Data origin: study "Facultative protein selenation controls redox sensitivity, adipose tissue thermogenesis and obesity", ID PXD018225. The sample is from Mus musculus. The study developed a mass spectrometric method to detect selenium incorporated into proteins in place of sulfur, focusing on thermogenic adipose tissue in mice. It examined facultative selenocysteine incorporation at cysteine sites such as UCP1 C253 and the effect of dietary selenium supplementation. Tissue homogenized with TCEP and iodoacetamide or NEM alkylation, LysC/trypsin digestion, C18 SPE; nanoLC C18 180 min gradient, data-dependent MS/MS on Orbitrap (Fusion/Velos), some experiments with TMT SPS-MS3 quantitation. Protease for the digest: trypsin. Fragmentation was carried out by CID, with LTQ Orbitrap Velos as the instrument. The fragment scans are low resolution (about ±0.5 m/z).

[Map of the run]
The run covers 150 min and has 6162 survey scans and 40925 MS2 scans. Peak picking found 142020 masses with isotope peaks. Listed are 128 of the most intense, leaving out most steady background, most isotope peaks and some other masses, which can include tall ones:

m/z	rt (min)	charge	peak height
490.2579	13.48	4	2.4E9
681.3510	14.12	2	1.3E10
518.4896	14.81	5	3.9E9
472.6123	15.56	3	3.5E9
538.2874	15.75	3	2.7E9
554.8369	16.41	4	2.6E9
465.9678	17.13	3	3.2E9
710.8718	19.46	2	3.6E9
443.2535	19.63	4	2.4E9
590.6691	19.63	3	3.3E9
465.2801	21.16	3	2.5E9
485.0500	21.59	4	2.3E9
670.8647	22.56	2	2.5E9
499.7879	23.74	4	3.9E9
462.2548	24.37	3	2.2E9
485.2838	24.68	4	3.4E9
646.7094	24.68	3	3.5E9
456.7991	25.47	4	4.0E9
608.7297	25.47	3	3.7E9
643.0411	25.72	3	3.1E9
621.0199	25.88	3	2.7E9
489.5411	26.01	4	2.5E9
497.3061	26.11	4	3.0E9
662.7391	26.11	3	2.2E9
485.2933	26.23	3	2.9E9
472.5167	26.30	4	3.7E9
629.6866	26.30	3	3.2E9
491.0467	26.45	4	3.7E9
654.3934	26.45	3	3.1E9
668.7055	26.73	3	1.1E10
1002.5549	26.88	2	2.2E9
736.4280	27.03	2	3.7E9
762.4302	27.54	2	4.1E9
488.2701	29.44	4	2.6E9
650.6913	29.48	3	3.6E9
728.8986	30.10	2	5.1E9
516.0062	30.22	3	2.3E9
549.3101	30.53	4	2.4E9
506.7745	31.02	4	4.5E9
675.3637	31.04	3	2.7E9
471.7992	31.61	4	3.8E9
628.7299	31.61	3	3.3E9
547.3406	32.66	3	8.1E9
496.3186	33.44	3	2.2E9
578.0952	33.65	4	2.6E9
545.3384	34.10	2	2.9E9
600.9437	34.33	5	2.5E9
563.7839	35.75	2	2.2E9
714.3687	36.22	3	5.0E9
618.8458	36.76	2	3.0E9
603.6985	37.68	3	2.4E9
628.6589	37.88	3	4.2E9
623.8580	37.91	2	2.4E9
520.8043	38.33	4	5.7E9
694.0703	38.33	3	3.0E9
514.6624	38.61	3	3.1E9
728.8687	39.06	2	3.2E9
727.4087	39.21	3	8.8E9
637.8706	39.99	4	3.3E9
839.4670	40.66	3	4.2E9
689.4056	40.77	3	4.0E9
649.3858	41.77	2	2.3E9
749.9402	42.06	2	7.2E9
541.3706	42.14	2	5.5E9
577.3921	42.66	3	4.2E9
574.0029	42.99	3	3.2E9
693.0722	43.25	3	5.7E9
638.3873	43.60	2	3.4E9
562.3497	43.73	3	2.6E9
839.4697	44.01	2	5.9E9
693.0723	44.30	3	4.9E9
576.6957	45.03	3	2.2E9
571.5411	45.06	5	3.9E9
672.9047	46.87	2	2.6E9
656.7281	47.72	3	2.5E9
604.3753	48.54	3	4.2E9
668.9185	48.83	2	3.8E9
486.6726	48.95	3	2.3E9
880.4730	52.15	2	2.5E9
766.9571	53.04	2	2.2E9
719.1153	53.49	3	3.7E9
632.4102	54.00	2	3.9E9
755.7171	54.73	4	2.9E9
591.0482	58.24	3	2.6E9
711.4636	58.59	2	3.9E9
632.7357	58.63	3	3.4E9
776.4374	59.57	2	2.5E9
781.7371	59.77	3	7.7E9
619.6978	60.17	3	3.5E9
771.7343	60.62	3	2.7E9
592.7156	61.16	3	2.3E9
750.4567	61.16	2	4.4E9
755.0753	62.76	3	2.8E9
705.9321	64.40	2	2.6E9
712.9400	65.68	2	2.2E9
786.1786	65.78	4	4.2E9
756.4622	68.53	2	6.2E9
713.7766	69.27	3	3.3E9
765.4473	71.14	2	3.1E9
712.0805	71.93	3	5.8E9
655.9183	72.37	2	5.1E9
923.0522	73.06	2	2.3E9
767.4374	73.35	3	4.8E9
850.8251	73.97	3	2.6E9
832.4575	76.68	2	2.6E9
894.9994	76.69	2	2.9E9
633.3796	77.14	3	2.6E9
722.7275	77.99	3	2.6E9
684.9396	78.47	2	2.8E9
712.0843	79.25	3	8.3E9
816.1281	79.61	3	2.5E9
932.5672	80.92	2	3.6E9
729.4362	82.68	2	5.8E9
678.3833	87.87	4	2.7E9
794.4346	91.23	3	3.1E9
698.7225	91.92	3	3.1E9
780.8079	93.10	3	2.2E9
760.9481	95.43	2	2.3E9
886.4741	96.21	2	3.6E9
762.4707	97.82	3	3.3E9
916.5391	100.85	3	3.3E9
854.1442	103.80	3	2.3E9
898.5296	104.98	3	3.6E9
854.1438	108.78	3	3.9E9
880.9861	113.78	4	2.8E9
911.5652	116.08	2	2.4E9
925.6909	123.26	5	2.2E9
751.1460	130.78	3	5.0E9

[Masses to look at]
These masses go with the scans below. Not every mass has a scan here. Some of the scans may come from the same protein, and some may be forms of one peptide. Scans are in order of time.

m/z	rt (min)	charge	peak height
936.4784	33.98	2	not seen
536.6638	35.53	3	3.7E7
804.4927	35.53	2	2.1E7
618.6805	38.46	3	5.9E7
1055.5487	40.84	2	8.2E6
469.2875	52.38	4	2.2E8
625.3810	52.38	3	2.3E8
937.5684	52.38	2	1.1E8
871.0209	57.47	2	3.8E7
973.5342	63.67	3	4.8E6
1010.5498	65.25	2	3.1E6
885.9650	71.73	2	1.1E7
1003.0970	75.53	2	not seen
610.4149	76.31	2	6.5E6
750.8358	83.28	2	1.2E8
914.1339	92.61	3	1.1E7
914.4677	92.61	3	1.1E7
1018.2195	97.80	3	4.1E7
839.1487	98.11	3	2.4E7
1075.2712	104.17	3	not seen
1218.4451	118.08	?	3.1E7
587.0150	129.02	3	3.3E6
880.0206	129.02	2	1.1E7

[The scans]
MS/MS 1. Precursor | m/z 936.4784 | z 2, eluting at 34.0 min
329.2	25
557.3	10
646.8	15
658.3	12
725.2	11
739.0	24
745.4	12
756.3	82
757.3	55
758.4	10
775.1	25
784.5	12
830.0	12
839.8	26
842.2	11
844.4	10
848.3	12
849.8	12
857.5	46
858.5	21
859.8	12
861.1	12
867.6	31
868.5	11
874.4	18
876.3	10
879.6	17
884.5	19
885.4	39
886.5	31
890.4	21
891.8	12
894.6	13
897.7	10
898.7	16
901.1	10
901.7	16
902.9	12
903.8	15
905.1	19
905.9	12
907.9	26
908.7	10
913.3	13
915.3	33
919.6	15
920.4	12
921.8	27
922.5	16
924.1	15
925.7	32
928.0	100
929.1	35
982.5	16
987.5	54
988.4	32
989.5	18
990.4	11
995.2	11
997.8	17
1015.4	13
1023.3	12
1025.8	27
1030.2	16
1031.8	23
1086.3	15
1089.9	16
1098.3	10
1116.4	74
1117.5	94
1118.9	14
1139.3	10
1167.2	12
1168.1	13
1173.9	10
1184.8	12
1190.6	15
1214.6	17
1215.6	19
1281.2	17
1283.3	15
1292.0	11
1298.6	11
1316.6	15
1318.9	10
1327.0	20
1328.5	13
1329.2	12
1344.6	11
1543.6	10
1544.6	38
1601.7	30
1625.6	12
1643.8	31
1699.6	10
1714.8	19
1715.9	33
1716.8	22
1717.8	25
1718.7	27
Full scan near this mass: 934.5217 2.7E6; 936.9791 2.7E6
Marked peaks: y7 = 756.3; y8 +E = 885.4; y11 +SLE = 1214.6; y13 +C[Nethylmaleimide]T = 1543.6; b1 +[TMT6plex]-V = 329.2; b2 +C[Nethylmaleimide] = 557.3; b4 +TS = 745.4; b6 +LE = 987.5; b7 +E = 1116.4; y12-NH3 = 1298.6; b3 or y12²⁺ = 658.3; b6 13C = 988.4
Top hit: [TMT6plex]-VC[Nethylmaleimide]TSLEEPSNSVPR
Estimated confidence: 0.99

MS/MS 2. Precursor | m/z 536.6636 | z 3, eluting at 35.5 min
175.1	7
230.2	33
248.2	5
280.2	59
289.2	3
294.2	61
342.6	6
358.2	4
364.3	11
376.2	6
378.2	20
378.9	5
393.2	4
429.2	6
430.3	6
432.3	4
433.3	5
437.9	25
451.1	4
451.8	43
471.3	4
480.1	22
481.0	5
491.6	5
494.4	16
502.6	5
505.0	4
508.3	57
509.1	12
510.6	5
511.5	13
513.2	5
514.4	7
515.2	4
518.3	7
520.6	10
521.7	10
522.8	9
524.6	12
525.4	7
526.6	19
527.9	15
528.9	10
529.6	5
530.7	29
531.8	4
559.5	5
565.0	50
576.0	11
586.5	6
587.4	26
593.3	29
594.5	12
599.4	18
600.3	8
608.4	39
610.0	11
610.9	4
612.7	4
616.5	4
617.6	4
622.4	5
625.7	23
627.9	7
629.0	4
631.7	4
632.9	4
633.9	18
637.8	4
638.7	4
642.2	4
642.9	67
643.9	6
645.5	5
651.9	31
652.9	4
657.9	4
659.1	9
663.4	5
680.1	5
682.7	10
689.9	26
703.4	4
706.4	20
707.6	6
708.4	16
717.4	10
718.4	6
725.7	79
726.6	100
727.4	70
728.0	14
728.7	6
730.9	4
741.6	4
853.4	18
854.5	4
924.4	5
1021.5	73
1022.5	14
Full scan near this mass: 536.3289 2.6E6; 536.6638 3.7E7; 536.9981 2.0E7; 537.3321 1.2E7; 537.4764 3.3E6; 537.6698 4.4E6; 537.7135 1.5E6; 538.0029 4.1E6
Marked peaks: y1 +R = 175.1; y3 +SM = 393.2; y4 +S = 480.1; y5 +L = 593.3; y6 +I = 706.4; y7 +F = 853.4; y8 +A = 924.4; y9 +P = 1021.5; y9²⁺ = 511.5; b1 +[TMT6plex]-K[TMT6plex] = 587.4; b1²⁺ = 294.2; b3²⁺ +PA = 378.2; b4²⁺ +F = 451.8; b5²⁺ +I = 508.3; b6²⁺ +L = 565.0; b7²⁺ +S = 608.4; b8²⁺ +S = 651.9; b9²⁺ +M = 717.4; b7-H2O²⁺ = 599.4; b8-H2O²⁺ = 642.9; b9-H2O²⁺ = 708.4; p-H2O³⁺ = 530.7; y4 13C = 481.0; y5 13C = 594.5; y6 13C = 707.6; y7 13C = 854.5; y9 13C = 1022.5
Top hit: [TMT6plex]-K[TMT6plex]PAFILSSMR
Estimated confidence: 0.99

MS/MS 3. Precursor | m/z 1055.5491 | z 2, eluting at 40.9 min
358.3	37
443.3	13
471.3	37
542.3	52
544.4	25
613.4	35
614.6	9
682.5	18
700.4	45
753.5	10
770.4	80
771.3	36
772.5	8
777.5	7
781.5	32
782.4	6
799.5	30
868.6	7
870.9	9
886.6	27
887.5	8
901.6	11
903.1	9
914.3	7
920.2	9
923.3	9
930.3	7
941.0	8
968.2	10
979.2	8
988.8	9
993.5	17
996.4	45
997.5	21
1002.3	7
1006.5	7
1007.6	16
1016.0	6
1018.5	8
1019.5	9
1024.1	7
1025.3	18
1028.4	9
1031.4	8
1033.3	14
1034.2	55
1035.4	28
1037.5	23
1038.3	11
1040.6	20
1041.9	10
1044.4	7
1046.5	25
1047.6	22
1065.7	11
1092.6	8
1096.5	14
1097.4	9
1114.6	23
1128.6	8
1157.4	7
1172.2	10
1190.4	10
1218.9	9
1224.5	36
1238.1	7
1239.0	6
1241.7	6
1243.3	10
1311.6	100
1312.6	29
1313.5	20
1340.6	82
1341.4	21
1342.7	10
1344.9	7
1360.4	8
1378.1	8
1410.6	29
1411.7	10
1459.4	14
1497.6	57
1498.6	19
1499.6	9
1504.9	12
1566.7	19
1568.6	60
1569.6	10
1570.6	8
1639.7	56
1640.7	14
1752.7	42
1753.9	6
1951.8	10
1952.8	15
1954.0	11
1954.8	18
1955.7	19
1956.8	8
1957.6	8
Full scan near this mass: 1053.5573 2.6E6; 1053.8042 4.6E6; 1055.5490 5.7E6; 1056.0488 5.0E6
Marked peaks: y5 = 544.4; y7 +PE = 770.4; y9 +PE = 996.4; y10 +C[Nethylmaleimide] = 1224.5; y11 +S = 1311.6; y12 +V = 1410.6; y13 +S = 1497.6; y14 +A = 1568.6; y15 +A = 1639.7; y16 +L = 1752.7; b1 +[TMT6plex]-Q = 358.3; b2 +L = 471.3; b3 +A = 542.3; b4 +A = 613.4; b5 +S = 700.4; b6 +V = 799.5; b7 +S = 886.6; b8 +C[Nethylmaleimide] = 1114.6; b10 +PE = 1340.6; b12 +PE = 1566.7; b5-H2O = 682.5; b6-H2O = 781.5; b7-H2O = 868.6; b8-H2O = 1096.5; a2 = 443.3; p-H2O²⁺ = 1046.5; b4 13C = 614.6; y7 13C = 771.3; b7 13C = 887.5; y9 13C = 997.5; b8-H2O 13C = 1097.4; y11 13C = 1312.6; b10 13C = 1341.4; y12 13C = 1411.7; y13 13C = 1498.6; y14 13C = 1569.6; y15 13C = 1640.7; y16 13C = 1753.9
Top hit: [TMT6plex]-QLAASVSC[Nethylmaleimide]PEPEGQIAR
Estimated confidence: 0.99

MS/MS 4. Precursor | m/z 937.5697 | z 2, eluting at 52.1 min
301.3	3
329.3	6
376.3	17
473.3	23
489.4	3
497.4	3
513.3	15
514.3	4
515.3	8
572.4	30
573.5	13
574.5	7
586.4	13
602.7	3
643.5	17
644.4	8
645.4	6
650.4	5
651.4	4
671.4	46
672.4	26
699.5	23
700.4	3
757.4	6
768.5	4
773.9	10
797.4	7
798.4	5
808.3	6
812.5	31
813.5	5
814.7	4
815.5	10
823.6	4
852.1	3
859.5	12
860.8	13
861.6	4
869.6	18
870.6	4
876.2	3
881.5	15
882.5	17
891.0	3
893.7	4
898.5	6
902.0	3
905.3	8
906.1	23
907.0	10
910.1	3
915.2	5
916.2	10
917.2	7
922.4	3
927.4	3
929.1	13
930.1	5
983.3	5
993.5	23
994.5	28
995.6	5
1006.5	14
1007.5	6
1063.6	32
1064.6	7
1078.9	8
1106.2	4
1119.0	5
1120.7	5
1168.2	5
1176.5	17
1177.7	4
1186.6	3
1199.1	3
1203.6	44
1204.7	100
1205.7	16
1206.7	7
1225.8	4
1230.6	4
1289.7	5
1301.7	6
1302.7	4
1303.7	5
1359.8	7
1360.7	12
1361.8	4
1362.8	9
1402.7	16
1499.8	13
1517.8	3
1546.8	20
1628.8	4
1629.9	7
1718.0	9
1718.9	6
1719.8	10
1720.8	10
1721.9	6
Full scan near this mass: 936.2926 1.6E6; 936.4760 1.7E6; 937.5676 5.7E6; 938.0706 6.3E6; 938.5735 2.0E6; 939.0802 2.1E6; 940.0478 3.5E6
Marked peaks: y1 +K[TMT6plex] = 376.3; y2 +H = 513.3; y3 +H = 650.4; y4 +F = 797.4; y6 +PV = 993.5; y8 +PI = 1203.6; y10 +GV = 1359.8; y11²⁺ +W = 773.9; b1 +[TMT6plex]-V = 329.3; b2 +W = 515.3; b3 +G = 572.4; b4 +V = 671.4; b5 +P = 768.5; b6 +I = 881.5; y8-NH3 = 1186.6; a1 = 301.3; y2 13C = 514.3; b3 13C = 573.5; b4 13C = 672.4; y4 13C = 798.4
Top hit: [TMT6plex]-VWGVPIPVFHHK[TMT6plex]
Estimated confidence: 0.99

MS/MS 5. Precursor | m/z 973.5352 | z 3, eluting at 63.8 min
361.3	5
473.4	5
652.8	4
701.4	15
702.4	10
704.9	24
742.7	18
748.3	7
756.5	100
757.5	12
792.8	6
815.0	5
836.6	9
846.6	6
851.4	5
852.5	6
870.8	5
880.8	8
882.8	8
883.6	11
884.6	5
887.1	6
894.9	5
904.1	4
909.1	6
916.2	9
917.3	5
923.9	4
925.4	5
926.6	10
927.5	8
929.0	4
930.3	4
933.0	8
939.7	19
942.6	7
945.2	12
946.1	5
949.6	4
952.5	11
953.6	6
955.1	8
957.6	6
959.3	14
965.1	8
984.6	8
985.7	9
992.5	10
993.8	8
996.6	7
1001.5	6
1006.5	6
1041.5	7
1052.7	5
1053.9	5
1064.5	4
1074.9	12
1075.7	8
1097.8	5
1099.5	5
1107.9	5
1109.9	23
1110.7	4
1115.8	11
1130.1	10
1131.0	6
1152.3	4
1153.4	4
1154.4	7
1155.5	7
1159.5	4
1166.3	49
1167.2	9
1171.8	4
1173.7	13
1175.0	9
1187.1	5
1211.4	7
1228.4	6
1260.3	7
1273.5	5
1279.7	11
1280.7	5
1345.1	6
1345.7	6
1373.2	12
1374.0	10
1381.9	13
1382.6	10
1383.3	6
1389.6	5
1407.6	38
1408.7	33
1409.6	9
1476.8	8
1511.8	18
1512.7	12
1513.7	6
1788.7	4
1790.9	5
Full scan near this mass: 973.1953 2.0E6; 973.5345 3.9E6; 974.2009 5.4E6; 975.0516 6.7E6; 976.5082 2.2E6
Marked peaks: y2 +WR = 361.3; y5 +QLV = 701.4; y8 +PAD = 984.6; y12 = 1407.6; y13²⁺ +K[TMT6plex] = 882.8; y14²⁺ +L = 939.7; y15²⁺ +N = 996.6; b6 = 1041.5; b7 +L = 1154.4; b8 +K[TMT6plex] = 1511.8; b8²⁺ = 756.5; b11²⁺ +PPT = 904.1; b16²⁺ = 1173.7; b18²⁺ +LV = 1279.7; b19²⁺ +W = 1373.2; b15²⁺ or y17²⁺ = 1109.9; y12 13C = 1408.7; b8 13C = 1512.7
Top hit: [TMT6plex]-C[Nethylmaleimide]NQNINLK[TMT6plex]PPTQPADQLVWR
Estimated confidence: 0.99

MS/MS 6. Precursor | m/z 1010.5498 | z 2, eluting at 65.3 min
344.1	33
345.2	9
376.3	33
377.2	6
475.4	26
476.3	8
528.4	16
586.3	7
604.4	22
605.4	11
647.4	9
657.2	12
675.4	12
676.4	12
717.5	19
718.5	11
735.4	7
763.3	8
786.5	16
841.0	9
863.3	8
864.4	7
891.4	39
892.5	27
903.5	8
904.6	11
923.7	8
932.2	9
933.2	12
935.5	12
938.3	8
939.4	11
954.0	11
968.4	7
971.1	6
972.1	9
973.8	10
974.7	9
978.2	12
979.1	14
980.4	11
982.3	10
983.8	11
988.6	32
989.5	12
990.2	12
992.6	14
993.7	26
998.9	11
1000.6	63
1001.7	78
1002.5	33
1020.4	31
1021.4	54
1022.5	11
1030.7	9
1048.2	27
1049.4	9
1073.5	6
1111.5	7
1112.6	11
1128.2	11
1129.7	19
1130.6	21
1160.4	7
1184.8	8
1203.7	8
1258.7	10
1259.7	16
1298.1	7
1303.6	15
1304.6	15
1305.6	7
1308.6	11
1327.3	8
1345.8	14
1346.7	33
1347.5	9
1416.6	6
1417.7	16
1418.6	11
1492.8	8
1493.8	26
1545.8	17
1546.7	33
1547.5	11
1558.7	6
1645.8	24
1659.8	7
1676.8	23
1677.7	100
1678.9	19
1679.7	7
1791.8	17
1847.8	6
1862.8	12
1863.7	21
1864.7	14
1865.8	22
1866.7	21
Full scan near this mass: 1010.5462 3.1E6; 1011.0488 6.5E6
Marked peaks: y1 +K[TMT6plex] = 376.3; y2 +V = 475.4; y3 +E = 604.4; y4 +L = 717.5; y5 +W = 903.5; y6 +P = 1000.6; y7 +E = 1129.7; y8 +E = 1258.7; y9 +S = 1345.8; y10 +F = 1492.8; y12 +PS = 1676.8; b1 +[TMT6plex]-N = 344.1; b3 +PS = 528.4; b4 +F = 675.4; b6 +SE = 891.4; b7 +E = 1020.4; b9 +PW = 1303.6; b10 +L = 1416.6; b11 +E = 1545.8; y3-H2O = 586.3; y7-H2O = 1111.5; y7-NH3 = 1112.6; y12-NH3 = 1659.8; a4 = 647.4; p-H2O²⁺ = 1001.7; y1 13C = 377.2; y2 13C = 476.3; y3 13C = 605.4; y4 13C = 718.5; b6 13C = 892.5; b9 13C = 1304.6
Top hit: [TMT6plex]-NPSFSEEPWLEVK[TMT6plex]
Estimated confidence: 0.99

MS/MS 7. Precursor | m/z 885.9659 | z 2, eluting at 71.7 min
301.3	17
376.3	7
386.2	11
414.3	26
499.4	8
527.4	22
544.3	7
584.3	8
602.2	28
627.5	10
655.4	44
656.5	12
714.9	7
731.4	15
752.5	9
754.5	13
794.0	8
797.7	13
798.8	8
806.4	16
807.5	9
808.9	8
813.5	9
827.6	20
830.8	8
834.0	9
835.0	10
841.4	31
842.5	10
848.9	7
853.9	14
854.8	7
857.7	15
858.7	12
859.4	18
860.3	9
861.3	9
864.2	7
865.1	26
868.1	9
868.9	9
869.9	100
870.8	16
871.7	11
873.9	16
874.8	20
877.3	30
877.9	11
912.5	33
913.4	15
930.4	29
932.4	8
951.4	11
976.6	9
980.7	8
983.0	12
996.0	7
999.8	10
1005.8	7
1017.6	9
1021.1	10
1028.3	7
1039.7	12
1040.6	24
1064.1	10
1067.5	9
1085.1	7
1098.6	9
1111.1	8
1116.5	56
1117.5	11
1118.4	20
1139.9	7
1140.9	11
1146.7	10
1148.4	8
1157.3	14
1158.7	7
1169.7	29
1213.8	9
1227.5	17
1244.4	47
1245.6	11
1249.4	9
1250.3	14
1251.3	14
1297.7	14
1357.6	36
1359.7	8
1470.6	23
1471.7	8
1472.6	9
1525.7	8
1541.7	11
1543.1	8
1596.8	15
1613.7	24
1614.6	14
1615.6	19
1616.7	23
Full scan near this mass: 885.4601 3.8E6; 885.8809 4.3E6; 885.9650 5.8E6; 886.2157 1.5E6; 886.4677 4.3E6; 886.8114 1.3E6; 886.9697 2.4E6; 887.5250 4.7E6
Marked peaks: y4 = 602.2; y5 +E = 731.4; y6 +Q = 859.4; y7 +A = 930.4; y8 +W = 1116.5; y9 +Q = 1244.4; y10 +L = 1357.6; y11 +L = 1470.6; b1 +[TMT6plex]-A = 301.3; b2 +L = 414.3; b3 +L = 527.4; b4 +Q = 655.4; b5 +W = 841.4; b6 +A = 912.5; b7 +Q = 1040.6; b8 +E = 1169.7; b9 +Q = 1297.7; b10 +C[Nethylmaleimide] = 1525.7; b11 +A = 1596.8; y4-H2O = 584.3; y9-NH3 = 1227.5; a3 = 499.4; a4 = 627.5; a5 = 813.5; p-H2O²⁺ = 877.3; b4 13C = 656.5; b5 13C = 842.5; y6 13C = 860.3; y8 13C = 1117.5; y9 13C = 1245.6; y11 13C = 1471.7
Top hit: [TMT6plex]-ALLQWAQEQC[Nethylmaleimide]AR
Estimated confidence: 0.99

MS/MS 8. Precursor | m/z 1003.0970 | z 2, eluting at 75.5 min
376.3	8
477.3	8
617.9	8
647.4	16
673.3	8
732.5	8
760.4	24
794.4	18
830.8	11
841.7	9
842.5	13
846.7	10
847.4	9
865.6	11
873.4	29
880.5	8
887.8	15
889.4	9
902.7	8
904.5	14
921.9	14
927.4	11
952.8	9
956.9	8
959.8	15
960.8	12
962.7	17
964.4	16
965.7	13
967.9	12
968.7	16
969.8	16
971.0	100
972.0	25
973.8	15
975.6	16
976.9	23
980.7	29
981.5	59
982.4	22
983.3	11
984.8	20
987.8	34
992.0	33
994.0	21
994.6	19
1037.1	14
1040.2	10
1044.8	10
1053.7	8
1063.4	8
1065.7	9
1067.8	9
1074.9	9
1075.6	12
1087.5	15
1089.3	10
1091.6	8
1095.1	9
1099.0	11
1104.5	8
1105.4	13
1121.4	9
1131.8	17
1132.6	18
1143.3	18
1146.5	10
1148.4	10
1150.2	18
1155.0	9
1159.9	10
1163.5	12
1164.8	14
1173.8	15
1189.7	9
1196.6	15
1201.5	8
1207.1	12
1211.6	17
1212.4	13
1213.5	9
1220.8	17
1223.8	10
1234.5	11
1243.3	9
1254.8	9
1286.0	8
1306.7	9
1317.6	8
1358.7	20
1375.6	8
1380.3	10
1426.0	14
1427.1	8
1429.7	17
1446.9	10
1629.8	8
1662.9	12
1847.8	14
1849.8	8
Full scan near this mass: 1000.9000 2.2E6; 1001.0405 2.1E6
Marked peaks: y1 +K[TMT6plex] = 376.3; y2 +T = 477.3; y4 +AV = 647.4; y5 +F = 794.4; y8 +QPI = 1132.6; y11 +SNI = 1446.9; y13 +SE = 1662.9; b5 = 760.4; b6 +I = 873.4; b9 +QPI = 1211.6; b10 +F = 1358.7; b11 +A = 1429.7; b13 +VT = 1629.8; p-H2O²⁺ = 994.0; b9 13C = 1212.4
Top hit: [TMT6plex]-LSESNIQPIFAVTK[TMT6plex]
Estimated confidence: 0.99

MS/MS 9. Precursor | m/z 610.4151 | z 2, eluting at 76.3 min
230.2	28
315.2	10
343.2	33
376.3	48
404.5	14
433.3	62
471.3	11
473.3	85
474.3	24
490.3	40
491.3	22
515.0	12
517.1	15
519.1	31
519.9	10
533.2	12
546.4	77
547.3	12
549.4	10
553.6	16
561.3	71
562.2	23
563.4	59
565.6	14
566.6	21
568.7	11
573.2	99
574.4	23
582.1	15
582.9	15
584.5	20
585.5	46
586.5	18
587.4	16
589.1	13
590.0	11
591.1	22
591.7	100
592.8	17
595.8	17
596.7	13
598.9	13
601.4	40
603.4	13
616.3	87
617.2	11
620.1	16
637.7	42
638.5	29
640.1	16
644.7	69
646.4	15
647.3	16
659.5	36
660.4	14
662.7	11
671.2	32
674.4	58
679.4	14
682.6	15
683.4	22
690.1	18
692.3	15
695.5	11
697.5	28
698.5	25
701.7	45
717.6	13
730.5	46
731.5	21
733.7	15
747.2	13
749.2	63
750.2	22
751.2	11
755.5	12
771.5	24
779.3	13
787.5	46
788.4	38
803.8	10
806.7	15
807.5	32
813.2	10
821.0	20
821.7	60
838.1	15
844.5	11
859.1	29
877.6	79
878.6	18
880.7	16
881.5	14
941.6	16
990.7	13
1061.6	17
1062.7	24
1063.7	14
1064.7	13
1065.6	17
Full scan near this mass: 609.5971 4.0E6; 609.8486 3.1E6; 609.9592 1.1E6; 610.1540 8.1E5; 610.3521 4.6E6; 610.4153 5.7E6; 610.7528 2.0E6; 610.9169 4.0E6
Marked peaks: y1 +K[TMT6plex] = 376.3; y2 +G = 433.3; y3 +I = 546.4; y4 +I = 659.5; y5 +A = 730.5; y6 +F = 877.6; b1 +[TMT6plex]-L = 343.2; b2 +F = 490.3; b3 +A = 561.3; b4 +I = 674.4; b5 +I = 787.5; b6 +G = 844.5; a1 = 315.2; p-H2O²⁺ = 601.4; y3 13C = 547.3; b3 13C = 562.2; y4 13C = 660.4; y5 13C = 731.5; y6 13C = 878.6
Top hit: [TMT6plex]-LFAIIGK[TMT6plex]
Estimated confidence: 0.98

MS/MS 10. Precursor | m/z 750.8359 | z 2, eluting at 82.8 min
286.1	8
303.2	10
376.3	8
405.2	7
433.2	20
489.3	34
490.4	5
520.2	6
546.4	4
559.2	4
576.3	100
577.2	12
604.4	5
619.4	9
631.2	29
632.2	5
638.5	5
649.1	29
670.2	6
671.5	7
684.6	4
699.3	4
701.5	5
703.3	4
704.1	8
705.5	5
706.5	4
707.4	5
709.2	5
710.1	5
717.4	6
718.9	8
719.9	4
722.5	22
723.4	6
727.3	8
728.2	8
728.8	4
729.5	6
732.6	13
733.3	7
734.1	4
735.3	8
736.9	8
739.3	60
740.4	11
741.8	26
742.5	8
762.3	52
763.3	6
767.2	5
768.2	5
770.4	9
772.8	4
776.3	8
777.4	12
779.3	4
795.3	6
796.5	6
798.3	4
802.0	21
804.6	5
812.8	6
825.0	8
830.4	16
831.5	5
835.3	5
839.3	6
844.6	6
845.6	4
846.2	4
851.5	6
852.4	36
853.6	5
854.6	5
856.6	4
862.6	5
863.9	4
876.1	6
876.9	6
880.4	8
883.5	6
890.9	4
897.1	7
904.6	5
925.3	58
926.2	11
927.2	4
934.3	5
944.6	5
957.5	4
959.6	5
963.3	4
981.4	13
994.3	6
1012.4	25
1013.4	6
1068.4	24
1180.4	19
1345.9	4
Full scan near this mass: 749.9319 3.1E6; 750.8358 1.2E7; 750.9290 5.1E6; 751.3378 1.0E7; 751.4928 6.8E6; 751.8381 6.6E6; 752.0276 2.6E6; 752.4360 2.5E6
Marked peaks: y2 +QR = 303.2; y3 +W = 489.3; y4 +S = 576.3; y5 +Y = 739.3; y6 +L = 852.4; y7 +E = 981.4; y8 +S = 1068.4; b2 +C[Nethylmaleimide]G = 286.1; b3 +F = 433.2; b4 +S = 520.2; b5 +E = 649.1; b6 +L = 762.3; b7 +Y = 925.3; b8 +S = 1012.4; y4-NH3 = 559.2; b5-H2O = 631.2; b8-H2O = 994.3; b9-H2O = 1180.4; a3 = 405.2; p-H2O²⁺ = 741.8; y3 13C = 490.4; y4 13C = 577.2; b5-H2O 13C = 632.2; y5 13C = 740.4; b6 13C = 763.3; y6 13C = 853.6; b7 13C = 926.2; b8 13C = 1013.4
Top hit: C[Nethylmaleimide]GFSELYSWQR
Estimated confidence: 0.99

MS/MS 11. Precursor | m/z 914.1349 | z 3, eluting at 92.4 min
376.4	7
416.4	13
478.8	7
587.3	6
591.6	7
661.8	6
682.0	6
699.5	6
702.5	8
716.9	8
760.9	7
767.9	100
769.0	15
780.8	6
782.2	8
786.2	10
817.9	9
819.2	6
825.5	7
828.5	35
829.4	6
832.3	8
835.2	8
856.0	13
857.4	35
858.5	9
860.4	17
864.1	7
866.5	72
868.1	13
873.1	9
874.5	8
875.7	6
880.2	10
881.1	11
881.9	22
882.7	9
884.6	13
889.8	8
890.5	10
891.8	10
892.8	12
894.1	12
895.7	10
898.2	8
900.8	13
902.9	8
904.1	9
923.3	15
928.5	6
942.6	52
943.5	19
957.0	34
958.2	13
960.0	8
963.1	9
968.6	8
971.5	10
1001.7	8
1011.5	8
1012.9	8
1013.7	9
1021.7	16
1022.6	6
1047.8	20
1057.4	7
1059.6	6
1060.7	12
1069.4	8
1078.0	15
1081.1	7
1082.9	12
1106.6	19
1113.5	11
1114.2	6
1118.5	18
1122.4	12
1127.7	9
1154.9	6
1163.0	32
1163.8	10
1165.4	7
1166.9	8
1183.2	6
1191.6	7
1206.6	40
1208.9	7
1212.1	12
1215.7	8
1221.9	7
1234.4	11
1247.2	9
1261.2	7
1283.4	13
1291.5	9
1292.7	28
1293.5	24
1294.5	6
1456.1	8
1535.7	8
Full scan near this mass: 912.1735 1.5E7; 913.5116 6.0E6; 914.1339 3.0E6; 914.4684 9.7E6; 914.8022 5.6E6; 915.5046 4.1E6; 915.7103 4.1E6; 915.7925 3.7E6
Marked peaks: y7 = 699.5; y8 +E = 828.5; y9 +D = 943.5; y10 +Y = 1106.6; y14²⁺ = 767.9; y15²⁺ +D = 825.5; y17²⁺ +AY = 942.6; y20²⁺ +LND = 1113.5; b6 = 857.4; b7 +A = 928.5; b9 +YD = 1206.6; b13²⁺ = 817.9; b15²⁺ +YD = 957.0; b16²⁺ +E = 1021.7; b17²⁺ +L = 1078.0; b18²⁺ +V = 1127.7; b20²⁺ +AG = 1191.6; b14-H2O²⁺ = 890.5; y4 or b2 = 416.4; y21²⁺ or b19²⁺ = 1163.0; y8 13C = 829.4; b6 13C = 858.5
Top hit: [TMT6plex]-ADVLNDAYDSANRYDELVAGALR
Estimated confidence: 0.99

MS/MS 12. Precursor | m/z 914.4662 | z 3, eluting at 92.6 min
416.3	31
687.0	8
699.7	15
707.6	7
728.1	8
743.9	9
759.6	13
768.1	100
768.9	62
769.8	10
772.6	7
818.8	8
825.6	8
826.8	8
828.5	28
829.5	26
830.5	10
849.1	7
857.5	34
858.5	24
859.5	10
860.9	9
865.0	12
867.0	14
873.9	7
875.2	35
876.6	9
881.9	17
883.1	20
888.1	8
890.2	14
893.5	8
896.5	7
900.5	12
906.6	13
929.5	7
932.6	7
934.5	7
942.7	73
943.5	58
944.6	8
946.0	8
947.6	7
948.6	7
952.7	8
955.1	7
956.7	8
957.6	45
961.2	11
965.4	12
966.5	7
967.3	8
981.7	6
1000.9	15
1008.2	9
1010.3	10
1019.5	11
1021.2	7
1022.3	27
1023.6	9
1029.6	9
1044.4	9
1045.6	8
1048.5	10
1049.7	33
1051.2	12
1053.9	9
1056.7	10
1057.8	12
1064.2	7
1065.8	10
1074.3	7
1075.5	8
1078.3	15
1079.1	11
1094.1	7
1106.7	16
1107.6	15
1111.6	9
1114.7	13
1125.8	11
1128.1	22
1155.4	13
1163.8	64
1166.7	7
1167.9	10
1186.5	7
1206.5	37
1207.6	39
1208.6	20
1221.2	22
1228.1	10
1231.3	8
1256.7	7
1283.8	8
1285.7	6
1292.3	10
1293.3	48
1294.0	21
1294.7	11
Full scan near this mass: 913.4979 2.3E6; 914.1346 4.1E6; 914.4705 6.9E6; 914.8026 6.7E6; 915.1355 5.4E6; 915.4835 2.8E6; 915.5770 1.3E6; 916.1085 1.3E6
Compared with scan 11, the neutral mass is about 0.99 Da heavier. Shared peaks include that scan's b18²⁺, y8, y9, y10, y14²⁺, y15²⁺ and y17²⁺.
Marked peaks: y8 = 828.5; y9 +D = 943.5; y10 +Y = 1106.7; y14²⁺ = 768.1; y15²⁺ +D = 825.6; y17²⁺ +AY = 942.7; y19²⁺ +N[Deamidated]D = 1057.8; y22²⁺ +DVL = 1221.2; b7 = 929.5; b9 +YD = 1207.6; b10 +S = 1294.7; b15²⁺ = 957.6; b16²⁺ +E = 1022.3; b18²⁺ +LV = 1128.1; b8-NH3 = 1075.5; y4 or b2 = 416.3; y21²⁺ or b19²⁺ = 1163.8; y9 13C = 944.6; b9 13C = 1208.6
Top hit: [TMT6plex]-ADVLN[Deamidated]DAYDSANRYDELVAGALR
Estimated confidence: 0.70

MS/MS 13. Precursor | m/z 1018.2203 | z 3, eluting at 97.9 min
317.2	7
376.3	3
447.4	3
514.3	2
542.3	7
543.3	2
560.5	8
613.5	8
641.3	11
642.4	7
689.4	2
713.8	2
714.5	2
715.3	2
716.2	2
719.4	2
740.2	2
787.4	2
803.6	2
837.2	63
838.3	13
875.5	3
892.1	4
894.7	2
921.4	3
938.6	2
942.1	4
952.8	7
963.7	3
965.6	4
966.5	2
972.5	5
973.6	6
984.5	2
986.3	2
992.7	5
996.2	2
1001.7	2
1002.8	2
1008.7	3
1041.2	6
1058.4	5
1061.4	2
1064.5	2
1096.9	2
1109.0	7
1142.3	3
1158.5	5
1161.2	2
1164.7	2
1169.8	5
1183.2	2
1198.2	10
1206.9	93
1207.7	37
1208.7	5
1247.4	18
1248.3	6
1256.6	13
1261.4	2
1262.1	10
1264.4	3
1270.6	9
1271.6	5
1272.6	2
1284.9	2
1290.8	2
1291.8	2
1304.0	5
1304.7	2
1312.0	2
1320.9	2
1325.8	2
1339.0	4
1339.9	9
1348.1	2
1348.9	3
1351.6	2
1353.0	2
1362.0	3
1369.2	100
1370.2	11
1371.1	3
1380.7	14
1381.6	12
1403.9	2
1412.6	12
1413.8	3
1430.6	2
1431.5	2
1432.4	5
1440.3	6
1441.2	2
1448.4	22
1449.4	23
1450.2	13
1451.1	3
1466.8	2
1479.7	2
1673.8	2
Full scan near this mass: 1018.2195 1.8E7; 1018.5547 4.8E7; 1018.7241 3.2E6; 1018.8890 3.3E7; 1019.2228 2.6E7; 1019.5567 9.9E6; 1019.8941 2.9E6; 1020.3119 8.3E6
Marked peaks: y1 +K[TMT6plex] = 376.3; y3 +LA = 560.5; y4 +E = 689.4; y5 +W = 875.5; y6 +P = 972.5; y9 +PSN = 1270.6; y11²⁺ +FR = 787.4; y12²⁺ +V = 837.2; y13²⁺ +D = 894.7; y18²⁺ = 1206.9; y19²⁺ +V = 1256.6; b1 +[TMT6plex]-S = 317.2; b4 +PQV = 641.3; b10 = 1380.7; b13²⁺ +VFR = 892.1; b16²⁺ +PSN = 1041.2; b19²⁺ or y19-H2O²⁺ = 1247.4; y9 13C = 1271.6; b10 13C = 1381.6
Top hit: [TMT6plex]-SPQVPVTC[Nethylmaleimide]VDVFRPSNPWELAK[TMT6plex]
Estimated confidence: 0.99

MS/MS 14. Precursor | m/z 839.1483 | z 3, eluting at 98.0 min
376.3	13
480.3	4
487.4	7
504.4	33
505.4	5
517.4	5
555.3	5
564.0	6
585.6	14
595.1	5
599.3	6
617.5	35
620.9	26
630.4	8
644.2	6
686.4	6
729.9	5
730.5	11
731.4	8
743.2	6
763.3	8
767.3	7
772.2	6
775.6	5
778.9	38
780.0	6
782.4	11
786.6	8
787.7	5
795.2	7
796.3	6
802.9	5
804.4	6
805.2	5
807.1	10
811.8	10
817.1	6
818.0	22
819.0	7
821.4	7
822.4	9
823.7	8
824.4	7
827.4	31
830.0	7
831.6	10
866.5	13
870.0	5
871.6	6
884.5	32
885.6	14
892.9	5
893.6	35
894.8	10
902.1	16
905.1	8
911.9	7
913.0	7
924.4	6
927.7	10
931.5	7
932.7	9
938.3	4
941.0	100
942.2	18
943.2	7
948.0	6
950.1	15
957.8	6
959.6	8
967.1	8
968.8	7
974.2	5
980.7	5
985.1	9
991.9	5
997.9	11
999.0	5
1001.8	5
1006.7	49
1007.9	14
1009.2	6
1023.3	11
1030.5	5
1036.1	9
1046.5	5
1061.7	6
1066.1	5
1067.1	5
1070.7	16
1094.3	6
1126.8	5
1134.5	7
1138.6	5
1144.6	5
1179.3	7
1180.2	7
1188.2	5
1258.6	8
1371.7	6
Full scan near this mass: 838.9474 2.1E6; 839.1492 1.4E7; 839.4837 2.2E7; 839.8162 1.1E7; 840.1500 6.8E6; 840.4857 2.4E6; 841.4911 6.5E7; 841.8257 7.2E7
Marked peaks: y1 +K[TMT6plex] = 376.3; y2 +Q = 504.4; y3 +I = 617.5; y4 +L = 730.5; y5 +T = 831.6; y6 +Q = 959.6; y7 +A = 1030.5; y8 +N = 1144.6; y18²⁺ = 1094.3; b10 = 1258.6; b11 +L = 1371.7; b13²⁺ +NA = 778.9; b16²⁺ +QTL = 950.1; b17²⁺ +I = 1006.7; b18²⁺ +Q = 1070.7; y15-H2O²⁺ = 927.7; b16-H2O²⁺ = 941.0; y2 13C = 505.4
Top hit: [TMT6plex]-VPSMSPESTLLNAQTLIQK[TMT6plex]
Estimated confidence: 0.99

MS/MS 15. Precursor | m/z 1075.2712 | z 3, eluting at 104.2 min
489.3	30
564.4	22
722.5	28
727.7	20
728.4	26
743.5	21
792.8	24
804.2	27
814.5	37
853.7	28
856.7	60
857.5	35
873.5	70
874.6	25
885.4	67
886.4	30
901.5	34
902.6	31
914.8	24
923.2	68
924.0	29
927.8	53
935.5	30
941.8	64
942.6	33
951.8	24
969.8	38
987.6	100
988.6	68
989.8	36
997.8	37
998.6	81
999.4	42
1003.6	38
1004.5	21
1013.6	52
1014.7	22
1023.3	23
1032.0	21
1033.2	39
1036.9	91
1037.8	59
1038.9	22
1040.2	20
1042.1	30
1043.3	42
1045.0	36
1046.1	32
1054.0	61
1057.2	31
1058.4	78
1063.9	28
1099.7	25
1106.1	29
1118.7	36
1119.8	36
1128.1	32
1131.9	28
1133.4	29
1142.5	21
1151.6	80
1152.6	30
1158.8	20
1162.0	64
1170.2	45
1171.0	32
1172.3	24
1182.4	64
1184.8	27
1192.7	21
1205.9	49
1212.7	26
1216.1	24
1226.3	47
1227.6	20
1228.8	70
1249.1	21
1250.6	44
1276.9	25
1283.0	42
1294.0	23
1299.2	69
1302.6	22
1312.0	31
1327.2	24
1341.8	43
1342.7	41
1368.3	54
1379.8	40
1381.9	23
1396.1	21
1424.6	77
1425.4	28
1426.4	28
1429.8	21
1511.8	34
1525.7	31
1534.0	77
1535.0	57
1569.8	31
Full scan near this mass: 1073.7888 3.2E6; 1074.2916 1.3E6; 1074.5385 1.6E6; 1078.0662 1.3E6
Marked peaks: y3 +MGK[TMT6plex] = 564.4; y4 +Y = 727.7; y5 +S = 814.5; y7 +QA = 1013.6; y9 +SQ = 1228.8; y10 +I = 1341.8; y12 +GI = 1511.8; y16²⁺ = 1128.1; y17²⁺ +I = 1184.8; y19²⁺ +AL = 1276.9; y20²⁺ +T = 1327.2; y21³⁺ +L = 923.2; b5 = 743.5; b6 +L = 856.7; b7 +I = 969.8; b10²⁺ +QK[TMT6plex]E = 792.8; b14²⁺ = 998.6; b15²⁺ +S = 1042.1; b17²⁺ +QQ = 1170.2; b18²⁺ +A = 1205.9; y7 13C = 1014.7; y10 13C = 1342.7
Top hit: [TMT6plex]-NNLTALIQK[TMT6plex]EEGIISQQASYMGK[TMT6plex]
Estimated confidence: 0.99

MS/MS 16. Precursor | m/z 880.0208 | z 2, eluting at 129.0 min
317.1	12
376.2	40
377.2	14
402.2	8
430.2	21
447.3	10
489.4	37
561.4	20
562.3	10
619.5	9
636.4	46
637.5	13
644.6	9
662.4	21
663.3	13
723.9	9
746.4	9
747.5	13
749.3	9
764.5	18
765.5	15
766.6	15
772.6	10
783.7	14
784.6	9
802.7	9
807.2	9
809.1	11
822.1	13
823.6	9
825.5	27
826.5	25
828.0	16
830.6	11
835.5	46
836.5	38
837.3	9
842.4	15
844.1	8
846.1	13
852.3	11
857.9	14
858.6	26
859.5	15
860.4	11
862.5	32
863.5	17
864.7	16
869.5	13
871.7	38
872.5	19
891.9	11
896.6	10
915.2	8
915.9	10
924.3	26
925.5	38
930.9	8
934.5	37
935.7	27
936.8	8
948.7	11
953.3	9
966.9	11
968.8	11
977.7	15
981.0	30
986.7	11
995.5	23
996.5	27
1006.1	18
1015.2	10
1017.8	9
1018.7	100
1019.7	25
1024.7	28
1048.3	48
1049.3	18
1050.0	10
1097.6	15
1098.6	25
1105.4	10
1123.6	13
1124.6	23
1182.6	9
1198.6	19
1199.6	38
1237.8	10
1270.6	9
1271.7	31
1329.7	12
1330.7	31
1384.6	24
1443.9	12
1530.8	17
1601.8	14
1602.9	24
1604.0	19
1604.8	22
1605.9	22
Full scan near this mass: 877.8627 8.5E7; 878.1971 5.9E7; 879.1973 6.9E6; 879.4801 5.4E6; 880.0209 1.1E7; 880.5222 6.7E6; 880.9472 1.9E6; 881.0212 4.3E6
Marked peaks: y1 +K[TMT6plex] = 376.2; y2 +L = 489.4; y3 +F = 636.4; y4 +Q = 764.5; y5 +A = 835.5; y6 +V = 934.5; y7 +Y = 1097.6; y8 +T = 1198.6; y9 +M = 1329.7; b1 +[TMT6plex]-S = 317.1; b2 +I = 430.2; b3 +M = 561.4; b4 +T = 662.4; b5 +Y = 825.5; b7 +VA = 995.5; b8 +Q = 1123.6; b9 +F = 1270.6; y4-H2O = 746.4; a2 = 402.2; y1 13C = 377.2; y3 13C = 637.5; y6 13C = 935.7
Top hit: [TMT6plex]-SIMTYVAQFLK[TMT6plex]
Estimated confidence: 0.99

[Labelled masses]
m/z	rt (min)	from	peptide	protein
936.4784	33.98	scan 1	[TMT6plex]-VC[Nethylmaleimide]TSLEEPSNSVPR	Syne2
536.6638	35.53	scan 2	[TMT6plex]-K[TMT6plex]PAFILSSMR	Pla2g6
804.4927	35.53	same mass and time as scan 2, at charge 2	[TMT6plex]-K[TMT6plex]PAFILSSMR	Pla2g6
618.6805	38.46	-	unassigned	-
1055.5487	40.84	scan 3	[TMT6plex]-QLAASVSC[Nethylmaleimide]PEPEGQIAR	Syne2
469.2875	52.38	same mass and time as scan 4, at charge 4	[TMT6plex]-VWGVPIPVFHHK[TMT6plex]	Iars2
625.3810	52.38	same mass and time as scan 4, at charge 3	[TMT6plex]-VWGVPIPVFHHK[TMT6plex]	Iars2
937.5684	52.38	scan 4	[TMT6plex]-VWGVPIPVFHHK[TMT6plex]	Iars2
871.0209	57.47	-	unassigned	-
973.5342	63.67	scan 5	[TMT6plex]-C[Nethylmaleimide]NQNINLK[TMT6plex]PPTQPADQLVWR	Pla2g6
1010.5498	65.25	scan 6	[TMT6plex]-NPSFSEEPWLEVK[TMT6plex]	Syne2
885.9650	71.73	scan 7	[TMT6plex]-ALLQWAQEQC[Nethylmaleimide]AR	Syne2
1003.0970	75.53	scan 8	[TMT6plex]-LSESNIQPIFAVTK[TMT6plex]	Itgb2
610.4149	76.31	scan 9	[TMT6plex]-LFAIIGK[TMT6plex]	Syne2 (or a close relative)
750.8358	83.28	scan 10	C[Nethylmaleimide]GFSELYSWQR	Iars2
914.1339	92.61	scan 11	[TMT6plex]-ADVLNDAYDSANRYDELVAGALR	Syne2
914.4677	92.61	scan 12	[TMT6plex]-ADVLN[Deamidated]DAYDSANRYDELVAGALR (uncertain)	Syne2, if the peptide is right
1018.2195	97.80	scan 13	[TMT6plex]-SPQVPVTC[Nethylmaleimide]VDVFRPSNPWELAK[TMT6plex]	Pla2g6
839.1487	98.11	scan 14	[TMT6plex]-VPSMSPESTLLNAQTLIQK[TMT6plex]	Syne2
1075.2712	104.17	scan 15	[TMT6plex]-NNLTALIQK[TMT6plex]EEGIISQQASYMGK[TMT6plex]	Syne2
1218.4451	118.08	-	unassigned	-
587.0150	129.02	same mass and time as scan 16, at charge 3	[TMT6plex]-SIMTYVAQFLK[TMT6plex]	Syne2
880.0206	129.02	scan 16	[TMT6plex]-SIMTYVAQFLK[TMT6plex]	Syne2

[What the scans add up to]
- Scans 1, 3, 6, 7, 9, 11, 14, 15 and 16: 9 peptides of Nesprin-2 (Syne2, Q6ZWQ0). These scans cover residues 188-199, 275-285, 1273-1286, 1535-1557, 2205-2217, 2829-2835, 3063-3081, 3239-3261 and 4890-4906 of its 6874 residues. 1 of the peptides could also come from a close relative. Scan 12 may belong here too.
- Scans 2, 5 and 13: 3 peptides of 85/88 kDa calcium-independent phospholipase A2 (Pla2g6, P97819). These scans cover residues 463-472, 614-633 and 699-720 of its 807 residues.
- Scans 4 and 10: 2 peptides of Isoleucine--tRNA ligase, mitochondrial (Iars2, Q8BIJ6). These scans cover residues 91-101 and 527-538 of its 1012 residues.